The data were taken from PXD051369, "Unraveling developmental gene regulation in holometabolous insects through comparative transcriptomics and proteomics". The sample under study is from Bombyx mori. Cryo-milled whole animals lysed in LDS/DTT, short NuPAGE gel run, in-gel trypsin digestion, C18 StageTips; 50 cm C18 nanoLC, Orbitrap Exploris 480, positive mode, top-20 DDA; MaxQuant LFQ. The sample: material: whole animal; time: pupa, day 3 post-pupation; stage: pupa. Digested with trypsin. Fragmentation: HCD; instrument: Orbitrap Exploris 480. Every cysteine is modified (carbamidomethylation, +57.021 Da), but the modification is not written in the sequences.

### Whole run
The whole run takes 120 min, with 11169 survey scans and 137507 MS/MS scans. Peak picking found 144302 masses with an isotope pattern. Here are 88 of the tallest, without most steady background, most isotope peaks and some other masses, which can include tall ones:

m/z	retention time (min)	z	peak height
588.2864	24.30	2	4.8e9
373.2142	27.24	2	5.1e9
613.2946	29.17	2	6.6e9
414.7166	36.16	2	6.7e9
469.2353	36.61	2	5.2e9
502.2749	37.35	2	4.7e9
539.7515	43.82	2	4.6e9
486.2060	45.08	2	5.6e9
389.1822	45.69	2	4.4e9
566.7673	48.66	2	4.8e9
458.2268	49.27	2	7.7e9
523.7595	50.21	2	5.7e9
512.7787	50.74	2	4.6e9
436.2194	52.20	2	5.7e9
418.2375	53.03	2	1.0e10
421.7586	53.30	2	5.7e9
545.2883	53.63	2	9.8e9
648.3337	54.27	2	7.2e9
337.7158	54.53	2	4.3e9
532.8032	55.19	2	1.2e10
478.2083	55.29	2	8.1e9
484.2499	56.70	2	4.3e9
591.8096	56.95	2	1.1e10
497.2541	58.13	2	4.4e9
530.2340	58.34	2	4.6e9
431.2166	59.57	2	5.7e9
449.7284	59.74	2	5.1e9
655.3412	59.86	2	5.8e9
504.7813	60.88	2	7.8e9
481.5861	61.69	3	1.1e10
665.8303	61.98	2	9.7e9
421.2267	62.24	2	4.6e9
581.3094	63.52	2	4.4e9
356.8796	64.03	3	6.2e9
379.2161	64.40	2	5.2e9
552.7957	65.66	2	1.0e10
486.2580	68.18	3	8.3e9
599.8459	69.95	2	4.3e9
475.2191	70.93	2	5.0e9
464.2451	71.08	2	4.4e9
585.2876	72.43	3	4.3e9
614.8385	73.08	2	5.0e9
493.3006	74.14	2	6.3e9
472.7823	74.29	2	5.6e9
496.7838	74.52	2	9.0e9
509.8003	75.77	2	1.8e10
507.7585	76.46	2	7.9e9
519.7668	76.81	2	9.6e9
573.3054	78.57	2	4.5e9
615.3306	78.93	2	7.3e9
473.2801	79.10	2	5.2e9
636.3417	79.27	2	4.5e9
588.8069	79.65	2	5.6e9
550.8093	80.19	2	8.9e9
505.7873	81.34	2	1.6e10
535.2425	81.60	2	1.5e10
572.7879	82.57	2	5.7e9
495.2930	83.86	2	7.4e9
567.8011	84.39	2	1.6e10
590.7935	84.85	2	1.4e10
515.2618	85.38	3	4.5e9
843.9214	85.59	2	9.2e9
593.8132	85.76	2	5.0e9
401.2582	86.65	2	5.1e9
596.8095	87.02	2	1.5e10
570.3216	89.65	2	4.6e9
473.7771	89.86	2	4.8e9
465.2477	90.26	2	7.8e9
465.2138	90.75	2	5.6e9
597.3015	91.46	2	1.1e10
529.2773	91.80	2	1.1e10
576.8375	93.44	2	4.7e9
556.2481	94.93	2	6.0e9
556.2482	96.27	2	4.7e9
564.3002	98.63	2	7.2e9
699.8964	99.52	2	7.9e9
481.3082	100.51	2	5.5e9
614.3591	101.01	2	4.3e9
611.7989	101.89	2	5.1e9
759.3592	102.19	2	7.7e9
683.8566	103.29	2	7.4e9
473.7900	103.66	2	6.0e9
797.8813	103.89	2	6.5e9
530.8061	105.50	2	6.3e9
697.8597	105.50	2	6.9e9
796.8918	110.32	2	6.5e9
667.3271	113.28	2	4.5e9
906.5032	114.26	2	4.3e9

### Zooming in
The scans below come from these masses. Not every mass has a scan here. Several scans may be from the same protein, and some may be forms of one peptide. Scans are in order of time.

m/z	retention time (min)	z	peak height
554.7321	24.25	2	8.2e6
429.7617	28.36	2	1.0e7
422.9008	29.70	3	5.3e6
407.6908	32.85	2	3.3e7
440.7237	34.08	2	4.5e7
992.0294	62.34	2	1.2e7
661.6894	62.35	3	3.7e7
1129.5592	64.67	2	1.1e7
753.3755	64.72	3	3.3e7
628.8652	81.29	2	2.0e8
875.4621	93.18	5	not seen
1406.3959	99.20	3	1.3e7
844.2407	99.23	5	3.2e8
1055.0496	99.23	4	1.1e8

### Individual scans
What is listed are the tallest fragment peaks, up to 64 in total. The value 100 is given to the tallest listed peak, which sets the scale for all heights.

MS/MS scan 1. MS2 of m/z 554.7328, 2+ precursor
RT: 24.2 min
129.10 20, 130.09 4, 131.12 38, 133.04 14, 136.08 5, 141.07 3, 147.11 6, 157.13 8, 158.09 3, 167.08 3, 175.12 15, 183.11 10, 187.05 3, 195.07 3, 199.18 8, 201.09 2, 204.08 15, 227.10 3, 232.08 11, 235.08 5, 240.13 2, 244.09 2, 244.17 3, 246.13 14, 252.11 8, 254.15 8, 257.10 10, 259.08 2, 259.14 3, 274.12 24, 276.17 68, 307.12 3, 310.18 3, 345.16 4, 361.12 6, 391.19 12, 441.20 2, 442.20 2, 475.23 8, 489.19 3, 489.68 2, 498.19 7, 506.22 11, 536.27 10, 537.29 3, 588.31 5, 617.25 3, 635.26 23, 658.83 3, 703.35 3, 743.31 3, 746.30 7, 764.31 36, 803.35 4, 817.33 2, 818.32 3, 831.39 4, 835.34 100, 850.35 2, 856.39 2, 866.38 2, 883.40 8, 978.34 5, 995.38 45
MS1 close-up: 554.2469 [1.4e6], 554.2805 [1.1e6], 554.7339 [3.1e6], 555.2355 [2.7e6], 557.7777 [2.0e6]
Candidate: ICAEEDDTR - 0.99
Source protein: Apolipophorins (A0A8R2AHC4)
Ion assignments: {"133.04": "Imm-C(cam)", "158.09": "y1-NH3", "175.12": "y1", "201.09": "int. AE", "204.08": "int. CA-CO", "232.08": "int. CA", "246.13": "a2", "259.14": "y2-NH3", "274.12": "b2", "276.17": "y2", "345.16": "b3", "361.12": "int. CAE", "391.19": "y3", "489.68": "y8-NH3 2+", "498.19": "y8 2+", "506.22": "y4", "617.25": "y5-H2O", "635.26": "y5", "746.30": "y6-H2O", "764.31": "y6", "817.33": "y7-H2O", "818.32": "y7-NH3", "835.34": "y7", "978.34": "y8-NH3", "995.38": "y8"}

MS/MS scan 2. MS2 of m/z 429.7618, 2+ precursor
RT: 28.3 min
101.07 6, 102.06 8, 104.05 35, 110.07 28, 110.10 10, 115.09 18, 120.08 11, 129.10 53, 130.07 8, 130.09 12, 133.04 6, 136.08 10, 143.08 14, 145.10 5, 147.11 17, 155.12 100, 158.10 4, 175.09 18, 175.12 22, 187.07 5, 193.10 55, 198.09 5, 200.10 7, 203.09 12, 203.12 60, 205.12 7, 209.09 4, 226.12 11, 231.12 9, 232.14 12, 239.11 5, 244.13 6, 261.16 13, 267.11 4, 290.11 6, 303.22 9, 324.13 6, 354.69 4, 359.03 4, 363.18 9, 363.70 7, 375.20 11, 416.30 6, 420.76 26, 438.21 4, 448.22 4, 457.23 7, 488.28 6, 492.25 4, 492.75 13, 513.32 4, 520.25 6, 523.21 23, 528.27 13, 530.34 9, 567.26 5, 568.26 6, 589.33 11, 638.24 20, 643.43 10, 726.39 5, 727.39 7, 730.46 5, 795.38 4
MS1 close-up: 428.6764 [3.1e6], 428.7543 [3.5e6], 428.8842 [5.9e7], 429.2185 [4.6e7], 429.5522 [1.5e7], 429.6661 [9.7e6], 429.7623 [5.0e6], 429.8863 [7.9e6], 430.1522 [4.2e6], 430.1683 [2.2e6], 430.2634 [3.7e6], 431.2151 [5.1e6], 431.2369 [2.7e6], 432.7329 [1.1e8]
Candidate: QSLNIKR - 0.90
Source protein: Apolipophorins (A0A8R2AHC4)
Ion assignments: {"101.07": "a1", "175.12": "y1", "198.09": "b2-H2O", "303.22": "y2", "416.30": "y3", "420.76": "p-H2O 2+", "513.32": "y4-NH3", "530.34": "y4", "643.43": "y5", "730.46": "y6"}
Probably mixed in: VMAAGEHTINNK [z=3] - y1 147.11, b2 231.12, y2 261.16, y3 375.20, y4 488.28, y5 589.33, y6 726.39

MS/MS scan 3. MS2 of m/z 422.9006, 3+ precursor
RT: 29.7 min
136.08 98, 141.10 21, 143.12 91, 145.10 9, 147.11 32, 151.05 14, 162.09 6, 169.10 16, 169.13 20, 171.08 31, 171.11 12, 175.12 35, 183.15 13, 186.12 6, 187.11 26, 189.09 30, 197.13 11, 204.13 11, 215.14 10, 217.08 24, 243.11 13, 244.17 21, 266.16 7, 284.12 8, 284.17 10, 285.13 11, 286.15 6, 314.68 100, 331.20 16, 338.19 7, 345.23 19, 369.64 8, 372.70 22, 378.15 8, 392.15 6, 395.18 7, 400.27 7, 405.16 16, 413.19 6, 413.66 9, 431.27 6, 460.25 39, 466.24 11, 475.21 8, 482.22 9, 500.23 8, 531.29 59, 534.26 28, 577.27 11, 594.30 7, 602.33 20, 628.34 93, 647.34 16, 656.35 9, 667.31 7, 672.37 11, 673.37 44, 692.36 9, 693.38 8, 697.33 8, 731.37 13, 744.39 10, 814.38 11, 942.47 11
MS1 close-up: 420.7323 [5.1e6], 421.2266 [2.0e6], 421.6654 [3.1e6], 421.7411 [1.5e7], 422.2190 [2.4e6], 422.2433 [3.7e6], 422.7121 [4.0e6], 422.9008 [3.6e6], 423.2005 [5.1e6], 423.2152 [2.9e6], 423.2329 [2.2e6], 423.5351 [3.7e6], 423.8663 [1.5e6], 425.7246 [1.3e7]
Candidate: KPVKFGYQDGK - 0.99
Source protein: Apolipophorins (A0A8R2AHC4)
Ion assignments: {"136.08": "Imm-Y", "147.11": "y1", "186.12": "y2-H2O", "187.11": "y2-NH3", "204.13": "y2", "667.31": "y6", "814.38": "y7", "942.47": "y8"}

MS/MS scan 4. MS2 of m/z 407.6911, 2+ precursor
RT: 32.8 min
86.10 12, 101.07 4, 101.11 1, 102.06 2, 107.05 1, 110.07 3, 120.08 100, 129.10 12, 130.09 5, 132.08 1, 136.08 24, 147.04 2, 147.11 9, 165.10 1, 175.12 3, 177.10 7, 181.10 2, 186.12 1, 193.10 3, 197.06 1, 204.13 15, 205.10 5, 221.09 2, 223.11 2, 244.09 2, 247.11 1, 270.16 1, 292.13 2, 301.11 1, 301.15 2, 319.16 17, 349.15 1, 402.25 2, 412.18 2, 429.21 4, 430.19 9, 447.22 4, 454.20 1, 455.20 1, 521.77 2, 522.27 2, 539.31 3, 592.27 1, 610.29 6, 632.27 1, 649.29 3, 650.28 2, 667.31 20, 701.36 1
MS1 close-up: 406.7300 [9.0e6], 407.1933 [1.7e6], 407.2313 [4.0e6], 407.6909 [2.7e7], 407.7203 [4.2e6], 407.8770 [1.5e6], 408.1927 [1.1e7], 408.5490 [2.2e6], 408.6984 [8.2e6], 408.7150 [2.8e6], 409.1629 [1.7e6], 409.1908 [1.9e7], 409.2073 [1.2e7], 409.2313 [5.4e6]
Relative to scan 3, the neutral mass is about 452.31 Da lighter. Recurring here: that scan's y1, y2 and y6.
Candidate: FGYQDGK - 0.99
Source protein: Apolipophorins (A0A8R2AHC4)
Ion assignments: {"101.07": "Imm-Q", "101.11": "Imm-K", "120.08": "Imm-F", "129.10": "y1-H2O", "130.09": "y1-NH3", "136.08": "Imm-Y", "147.11": "y1", "177.10": "a2", "186.12": "y2-H2O", "193.10": "int. GY-CO", "204.13": "y2", "205.10": "b2", "221.09": "int. GY", "244.09": "int. QD", "292.13": "int. YQ", "301.11": "int. QDG", "301.15": "y3-H2O", "319.16": "y3", "349.15": "int. GYQ", "429.21": "y4-H2O", "430.19": "y4-NH3", "447.22": "y4", "592.27": "y5-H2O", "610.29": "y5", "649.29": "y6-H2O", "650.28": "y6-NH3", "667.31": "y6"}

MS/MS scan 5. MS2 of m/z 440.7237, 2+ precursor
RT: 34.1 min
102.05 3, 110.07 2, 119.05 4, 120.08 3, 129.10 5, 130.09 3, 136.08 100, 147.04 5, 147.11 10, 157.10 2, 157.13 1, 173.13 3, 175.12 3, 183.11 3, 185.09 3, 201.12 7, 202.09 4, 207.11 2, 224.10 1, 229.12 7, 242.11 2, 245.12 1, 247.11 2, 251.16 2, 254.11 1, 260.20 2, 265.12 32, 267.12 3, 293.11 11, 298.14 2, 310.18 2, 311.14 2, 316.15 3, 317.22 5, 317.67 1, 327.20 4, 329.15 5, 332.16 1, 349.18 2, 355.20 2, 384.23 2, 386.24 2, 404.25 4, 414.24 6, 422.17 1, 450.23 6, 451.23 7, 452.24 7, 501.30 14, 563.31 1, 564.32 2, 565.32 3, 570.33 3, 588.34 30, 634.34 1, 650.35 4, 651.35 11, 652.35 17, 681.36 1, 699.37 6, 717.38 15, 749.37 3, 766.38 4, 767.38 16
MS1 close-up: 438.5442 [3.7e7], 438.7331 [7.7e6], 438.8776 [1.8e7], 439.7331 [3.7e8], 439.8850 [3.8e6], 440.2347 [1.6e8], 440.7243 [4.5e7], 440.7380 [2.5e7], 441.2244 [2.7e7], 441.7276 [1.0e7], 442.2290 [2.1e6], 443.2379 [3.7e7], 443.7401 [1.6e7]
Candidate: YESPSGIK - 0.99
Source protein: Apolipophorins (A0A8R2AHC4)
Ion assignments: {"102.05": "Imm-E", "129.10": "y1-H2O", "130.09": "y1-NH3", "136.08": "Imm-Y", "147.11": "y1", "157.10": "int. SP-CO", "185.09": "int. SP", "224.10": "int. PSG-H2O", "242.11": "int. PSG", "251.16": "y5 2+", "260.20": "y2", "265.12": "a2", "293.11": "b2", "317.22": "y3", "329.15": "int. SPSG", "355.20": "int. PSGI", "386.24": "y4-H2O", "404.25": "y4", "501.30": "y5", "570.33": "y6-H2O", "588.34": "y6", "699.37": "y7-H2O", "717.38": "y7"}
Probably mixed in: LDSLTSSR [z=2] - y1 175.12, b2 229.12, b3 316.15, y3 349.18, y4 450.23, y5 563.31, y6 650.35

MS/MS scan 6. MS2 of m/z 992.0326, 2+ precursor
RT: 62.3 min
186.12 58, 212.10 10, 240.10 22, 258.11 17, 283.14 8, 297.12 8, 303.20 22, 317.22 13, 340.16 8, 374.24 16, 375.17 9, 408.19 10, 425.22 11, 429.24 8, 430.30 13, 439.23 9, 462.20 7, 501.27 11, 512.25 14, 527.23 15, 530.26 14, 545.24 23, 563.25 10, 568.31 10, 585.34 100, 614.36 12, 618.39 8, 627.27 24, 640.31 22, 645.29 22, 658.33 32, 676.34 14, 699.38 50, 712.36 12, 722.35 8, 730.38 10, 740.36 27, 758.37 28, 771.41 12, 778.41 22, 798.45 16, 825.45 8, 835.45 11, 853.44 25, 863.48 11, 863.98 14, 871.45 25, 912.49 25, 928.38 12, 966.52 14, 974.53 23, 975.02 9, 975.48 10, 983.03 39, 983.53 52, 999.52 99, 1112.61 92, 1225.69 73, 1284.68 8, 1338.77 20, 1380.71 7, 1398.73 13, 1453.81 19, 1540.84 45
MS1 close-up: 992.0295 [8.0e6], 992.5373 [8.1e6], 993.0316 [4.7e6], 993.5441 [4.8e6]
Candidate: EQGKSDIIISNVNPNAGVK - 0.99
Source protein: Apolipophorins (A0A8R2AHC4)
Ion assignments: {"186.12": "int. GK", "212.10": "int. NP", "240.10": "b2-H2O", "258.11": "b2", "283.14": "int. PNA", "297.12": "b3-H2O", "303.20": "y3", "340.16": "int. PNAG", "374.24": "y4", "425.22": "b4-H2O", "429.24": "int. SDII", "439.23": "int. PNAGV", "512.25": "b5-H2O", "530.26": "b5", "568.31": "y6-NH3", "585.34": "y6", "627.27": "b6-H2O", "645.29": "b6", "699.38": "y7", "730.38": "a7", "740.36": "b7-H2O", "758.37": "b7", "798.45": "y8", "853.44": "b8-H2O", "863.48": "y17 2+", "863.98": "y17 2+ isotope", "871.45": "b8", "912.49": "y9", "966.52": "b9-H2O", "983.03": "p-H2O 2+", "983.53": "p-NH3 2+", "999.52": "y10", "1112.61": "y11", "1225.69": "y12", "1284.68": "b12", "1338.77": "y13", "1380.71": "b13-H2O", "1398.73": "b13", "1453.81": "y14", "1540.84": "y15"}

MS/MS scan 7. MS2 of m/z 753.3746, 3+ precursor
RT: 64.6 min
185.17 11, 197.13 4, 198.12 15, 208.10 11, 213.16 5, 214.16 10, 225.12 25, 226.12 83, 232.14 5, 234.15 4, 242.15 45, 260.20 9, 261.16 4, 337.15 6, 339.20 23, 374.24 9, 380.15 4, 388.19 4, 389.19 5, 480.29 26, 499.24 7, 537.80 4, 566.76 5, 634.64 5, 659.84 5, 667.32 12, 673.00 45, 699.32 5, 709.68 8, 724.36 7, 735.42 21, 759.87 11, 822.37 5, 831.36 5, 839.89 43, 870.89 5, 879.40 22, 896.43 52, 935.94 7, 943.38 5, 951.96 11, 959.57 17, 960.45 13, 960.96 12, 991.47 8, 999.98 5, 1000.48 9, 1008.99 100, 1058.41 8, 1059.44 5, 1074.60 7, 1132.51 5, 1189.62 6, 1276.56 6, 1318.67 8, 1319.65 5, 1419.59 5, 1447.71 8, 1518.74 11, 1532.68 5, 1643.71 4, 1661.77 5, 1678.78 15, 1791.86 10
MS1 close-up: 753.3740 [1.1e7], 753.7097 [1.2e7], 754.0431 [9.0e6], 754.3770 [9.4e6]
Candidate: IQPQICAEEDDTRQSLNIK - 0.99
Source protein: Apolipophorins (A0A8R2AHC4)
Ion assignments: {"198.12": "int. QP-CO", "214.16": "a2", "225.12": "b2-NH3", "226.12": "int. QP", "242.15": "b2", "260.20": "y2", "339.20": "b3", "374.24": "y3", "480.29": "y8 2+", "499.24": "int. PQIC", "537.80": "y9 2+", "659.84": "y11 2+", "673.00": "y17 3+", "699.32": "int. PQICAE", "724.36": "y12 2+", "759.87": "y13 2+", "839.89": "y14 2+", "896.43": "y15 2+", "951.96": "y16-NH3 2+", "959.57": "y8", "1000.48": "y17-NH3 2+", "1008.99": "y17 2+", "1074.60": "y9", "1189.62": "y10", "1318.67": "y11", "1447.71": "y12", "1518.74": "y13", "1678.78": "y14", "1791.86": "y15"}

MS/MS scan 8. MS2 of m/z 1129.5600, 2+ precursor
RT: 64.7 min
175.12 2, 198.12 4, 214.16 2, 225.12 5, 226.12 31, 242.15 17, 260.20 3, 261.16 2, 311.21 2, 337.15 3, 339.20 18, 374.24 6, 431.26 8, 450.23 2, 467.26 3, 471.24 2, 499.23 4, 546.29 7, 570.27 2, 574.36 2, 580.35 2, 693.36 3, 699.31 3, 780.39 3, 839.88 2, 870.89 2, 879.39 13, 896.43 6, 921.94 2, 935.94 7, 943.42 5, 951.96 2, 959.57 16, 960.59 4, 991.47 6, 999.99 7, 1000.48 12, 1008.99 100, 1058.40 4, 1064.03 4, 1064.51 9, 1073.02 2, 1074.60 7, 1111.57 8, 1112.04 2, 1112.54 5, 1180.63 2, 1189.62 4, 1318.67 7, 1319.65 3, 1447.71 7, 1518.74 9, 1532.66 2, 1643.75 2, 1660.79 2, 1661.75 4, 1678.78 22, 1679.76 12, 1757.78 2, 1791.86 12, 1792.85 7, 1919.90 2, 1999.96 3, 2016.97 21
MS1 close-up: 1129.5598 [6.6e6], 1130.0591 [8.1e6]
The same neutral mass as scan 7, in a different charge state and at about the same time. Shared peaks include that scan's y11, y12, y13, y14, y14 2+, y15, y15 2+ and y17 2+.
Candidate: IQPQICAEEDDTRQSLNIK - 0.99
Source protein: Apolipophorins (A0A8R2AHC4)
Ion assignments: {"198.12": "int. QP-CO", "214.16": "a2", "225.12": "b2-NH3", "226.12": "int. QP", "242.15": "b2", "260.20": "y2", "311.21": "a3", "339.20": "b3", "374.24": "y3", "450.23": "b4-NH3", "467.26": "b4", "499.23": "int. PQIC", "570.27": "int. PQICA", "574.36": "y5", "580.35": "b5", "699.31": "int. PQICAE", "839.88": "y14 2+", "896.43": "y15 2+", "951.96": "y16-NH3 2+", "959.57": "y8", "999.99": "y17-H2O 2+", "1000.48": "y17-NH3 2+", "1008.99": "y17 2+", "1064.51": "y18-NH3 2+", "1073.02": "y18 2+", "1074.60": "y9", "1189.62": "y10", "1318.67": "y11", "1447.71": "y12", "1518.74": "y13", "1661.75": "y14-NH3", "1678.78": "y14", "1791.86": "y15", "1919.90": "y16", "1999.96": "y17-NH3", "2016.97": "y17"}

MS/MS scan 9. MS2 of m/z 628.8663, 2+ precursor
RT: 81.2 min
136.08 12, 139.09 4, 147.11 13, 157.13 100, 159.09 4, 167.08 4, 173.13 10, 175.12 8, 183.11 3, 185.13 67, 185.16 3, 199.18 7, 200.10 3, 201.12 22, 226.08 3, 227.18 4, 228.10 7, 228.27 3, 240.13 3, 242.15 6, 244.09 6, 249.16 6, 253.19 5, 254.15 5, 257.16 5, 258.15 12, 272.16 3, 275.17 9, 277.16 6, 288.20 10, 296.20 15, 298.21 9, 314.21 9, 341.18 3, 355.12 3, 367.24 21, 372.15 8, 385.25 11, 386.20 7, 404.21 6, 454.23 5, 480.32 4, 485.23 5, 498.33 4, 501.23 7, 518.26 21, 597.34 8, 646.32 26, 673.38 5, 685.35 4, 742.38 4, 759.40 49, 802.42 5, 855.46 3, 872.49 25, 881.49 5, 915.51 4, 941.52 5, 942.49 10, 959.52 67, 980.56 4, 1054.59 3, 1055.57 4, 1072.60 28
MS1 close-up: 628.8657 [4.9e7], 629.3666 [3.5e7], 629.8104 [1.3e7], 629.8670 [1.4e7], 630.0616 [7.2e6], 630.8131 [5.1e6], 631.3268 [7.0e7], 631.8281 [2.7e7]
Candidate: AIISLLQNEQK - 0.99
Source protein: Apolipophorins (A0A8R2AHC4)
Ion assignments: {"147.11": "y1", "157.13": "a2", "173.13": "int. IS-CO", "183.11": "int. IS-H2O", "185.13": "b2", "199.18": "int. II-CO", "201.12": "int. IS", "226.08": "int. NE-H2O", "227.18": "int. II", "242.15": "int. LQ", "244.09": "int. NE", "257.16": "y2-H2O", "258.15": "y2-NH3", "275.17": "y2", "296.20": "int. IIS-H2O", "298.21": "b3", "314.21": "int. IIS", "367.24": "b4-H2O", "372.15": "int. QNE", "385.25": "b4", "386.20": "y3-H2O", "404.21": "y3", "480.32": "b5-H2O", "485.23": "int. LQNE", "498.33": "b5", "501.23": "y4-NH3", "518.26": "y4", "646.32": "y5", "742.38": "y6-NH3", "759.40": "y6", "855.46": "y7-NH3", "872.49": "y7", "942.49": "y8-NH3", "959.52": "y8", "1054.59": "y9-H2O", "1055.57": "y9-NH3", "1072.60": "y9"}

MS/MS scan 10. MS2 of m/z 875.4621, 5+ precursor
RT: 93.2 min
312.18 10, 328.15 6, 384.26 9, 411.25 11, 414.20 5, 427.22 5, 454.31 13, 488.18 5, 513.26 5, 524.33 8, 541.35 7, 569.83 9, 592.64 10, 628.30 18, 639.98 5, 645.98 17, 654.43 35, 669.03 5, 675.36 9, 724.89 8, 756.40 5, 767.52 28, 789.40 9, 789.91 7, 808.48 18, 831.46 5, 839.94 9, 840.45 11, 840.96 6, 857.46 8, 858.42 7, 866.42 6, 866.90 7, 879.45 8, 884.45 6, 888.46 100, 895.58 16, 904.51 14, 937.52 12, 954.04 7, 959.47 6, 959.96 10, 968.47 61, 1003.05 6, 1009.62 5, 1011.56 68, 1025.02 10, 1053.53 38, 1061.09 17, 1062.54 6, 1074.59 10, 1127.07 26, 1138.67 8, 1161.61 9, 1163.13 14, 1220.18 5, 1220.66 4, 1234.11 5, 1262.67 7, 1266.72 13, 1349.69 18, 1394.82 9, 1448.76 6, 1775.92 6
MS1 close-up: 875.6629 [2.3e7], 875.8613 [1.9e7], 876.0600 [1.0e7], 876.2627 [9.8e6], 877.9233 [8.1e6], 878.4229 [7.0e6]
Candidate: RAIISLLQNEQKPSTQVDVFGICPTEVSTSHEGGAVIVHR - 0.99
Source protein: Apolipophorins (A0A8R2AHC4)
Ion assignments: {"312.18": "y2", "328.15": "int. PTE", "384.26": "b7 2+", "411.25": "y3", "414.20": "int. PSTQ", "427.22": "int. PTEV", "454.31": "b4", "488.18": "int. CPTE", "524.33": "y4", "541.35": "b5", "569.83": "b10 2+", "592.64": "y17 3+", "628.30": "int. PSTQVD", "645.98": "y18 3+", "654.43": "b6", "675.36": "y13 2+", "724.89": "y14 2+", "767.52": "b7", "789.40": "y15 2+", "808.48": "y8", "831.46": "b15-H2O 2+", "839.94": "y16 2+", "879.45": "y17-H2O 2+", "888.46": "y17 2+", "895.58": "b8", "904.51": "b16 2+", "937.52": "y9", "954.04": "b17 2+", "959.47": "y18-H2O 2+", "959.96": "y18-NH3 2+", "968.47": "y18 2+", "1003.05": "b18-NH3 2+", "1009.62": "b9", "1011.56": "b18 2+", "1025.02": "y19 2+", "1053.53": "y20 2+", "1061.09": "b19 2+", "1074.59": "y10", "1127.07": "y21 2+", "1138.67": "b10", "1161.61": "y11", "1163.13": "b21 2+", "1234.11": "y23 2+", "1262.67": "y12", "1266.72": "b11", "1349.69": "y13", "1394.82": "b12", "1448.76": "y14", "1775.92": "y17"}

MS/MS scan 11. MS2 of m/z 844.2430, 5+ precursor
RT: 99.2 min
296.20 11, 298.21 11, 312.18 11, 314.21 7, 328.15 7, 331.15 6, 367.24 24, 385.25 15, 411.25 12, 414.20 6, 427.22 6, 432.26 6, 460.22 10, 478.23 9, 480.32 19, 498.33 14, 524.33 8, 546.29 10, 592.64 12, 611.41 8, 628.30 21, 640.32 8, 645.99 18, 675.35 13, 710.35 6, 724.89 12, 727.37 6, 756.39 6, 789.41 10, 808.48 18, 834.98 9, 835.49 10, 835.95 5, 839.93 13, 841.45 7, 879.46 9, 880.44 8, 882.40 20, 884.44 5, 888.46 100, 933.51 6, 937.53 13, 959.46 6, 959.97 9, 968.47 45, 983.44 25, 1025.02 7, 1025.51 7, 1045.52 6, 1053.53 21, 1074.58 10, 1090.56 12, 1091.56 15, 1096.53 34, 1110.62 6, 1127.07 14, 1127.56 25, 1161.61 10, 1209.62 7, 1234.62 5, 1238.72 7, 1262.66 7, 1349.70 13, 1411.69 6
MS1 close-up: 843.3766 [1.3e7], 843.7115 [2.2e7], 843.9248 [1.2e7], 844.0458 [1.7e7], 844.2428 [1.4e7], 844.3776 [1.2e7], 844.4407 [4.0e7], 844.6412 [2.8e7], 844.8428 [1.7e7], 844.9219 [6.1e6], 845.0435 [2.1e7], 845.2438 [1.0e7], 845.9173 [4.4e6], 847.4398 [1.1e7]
Compared with scan 10, the neutral mass is about 156.10 Da lighter. Shared peaks include that scan's y16 2+, y17 2+, y17 3+, y18 2+, y18 3+, y19 2+, y20 2+ and y21 2+. Moved by the same mass: that scan's b4 to 298.21 (b3 here), b5 to 385.25 (b4 here), b6 to 498.33 (b5 here), b7 to 611.41 (b6 here), b11 to 1110.62 (b10 here).
Candidate: AIISLLQNEQKPSTQVDVFGICPTEVSTSHEGGAVIVHR - 0.99
Source protein: Apolipophorins (A0A8R2AHC4)
Ion assignments: {"296.20": "int. IIS-H2O", "298.21": "b3", "312.18": "y2", "314.21": "int. IIS", "328.15": "int. PTE", "331.15": "int. GIC", "367.24": "b4-H2O", "385.25": "b4", "411.25": "y3", "414.20": "int. PSTQ", "427.22": "int. PTEV", "480.32": "b5-H2O", "498.33": "b5", "524.33": "y4", "592.64": "y17 3+", "611.41": "b6", "628.30": "int. PSTQVD", "645.99": "y18 3+", "675.35": "y13 2+", "724.89": "y14 2+", "789.41": "y15 2+", "808.48": "y8", "839.93": "y16 2+", "879.46": "y17-H2O 2+", "888.46": "y17 2+", "933.51": "b17 2+", "937.53": "y9", "959.46": "y18-H2O 2+", "959.97": "y18-NH3 2+", "968.47": "y18 2+", "1025.02": "y19 2+", "1053.53": "y20 2+", "1074.58": "y10", "1110.62": "b10", "1127.07": "y21 2+", "1161.61": "y11", "1238.72": "b11", "1262.66": "y12", "1349.70": "y13"}
Probably mixed in: LYNSILTGDYDSAVR [z=2] - y4 432.26, b4 478.23, y6 710.35, y8 882.40, y10 1096.53, y11 1209.62

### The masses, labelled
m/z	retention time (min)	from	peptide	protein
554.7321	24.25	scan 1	ICAEEDDTR	Apolipophorins (A0A8R2AHC4)
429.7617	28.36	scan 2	QSLNIKR	Apolipophorins (A0A8R2AHC4)
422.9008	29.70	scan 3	KPVKFGYQDGK	Apolipophorins (A0A8R2AHC4)
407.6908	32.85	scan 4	FGYQDGK	Apolipophorins (A0A8R2AHC4)
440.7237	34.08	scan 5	YESPSGIK	Apolipophorins (A0A8R2AHC4)
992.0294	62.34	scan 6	EQGKSDIIISNVNPNAGVK	Apolipophorins (A0A8R2AHC4)
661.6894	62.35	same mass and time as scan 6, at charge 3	EQGKSDIIISNVNPNAGVK	Apolipophorins (A0A8R2AHC4)
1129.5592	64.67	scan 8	IQPQICAEEDDTRQSLNIK	Apolipophorins (A0A8R2AHC4)
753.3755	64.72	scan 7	IQPQICAEEDDTRQSLNIK	Apolipophorins (A0A8R2AHC4)
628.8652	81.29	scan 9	AIISLLQNEQK	Apolipophorins (A0A8R2AHC4)
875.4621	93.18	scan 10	RAIISLLQNEQKPSTQVDVFGICPTEVSTSHEGGAVIVHR	Apolipophorins (A0A8R2AHC4)
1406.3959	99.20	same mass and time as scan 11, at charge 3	AIISLLQNEQKPSTQVDVFGICPTEVSTSHEGGAVIVHR	Apolipophorins (A0A8R2AHC4)
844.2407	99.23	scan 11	AIISLLQNEQKPSTQVDVFGICPTEVSTSHEGGAVIVHR	Apolipophorins (A0A8R2AHC4)
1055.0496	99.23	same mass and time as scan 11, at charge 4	AIISLLQNEQKPSTQVDVFGICPTEVSTSHEGGAVIVHR	Apolipophorins (A0A8R2AHC4)

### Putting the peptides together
- Scans 1, 2, 3, 4, 5, 6, 7, 8, 9, 10 and 11: 10 peptides of Apolipophorins (A0A8R2AHC4). These scans cover residues 100-177 and 188-206 of its 3317 residues.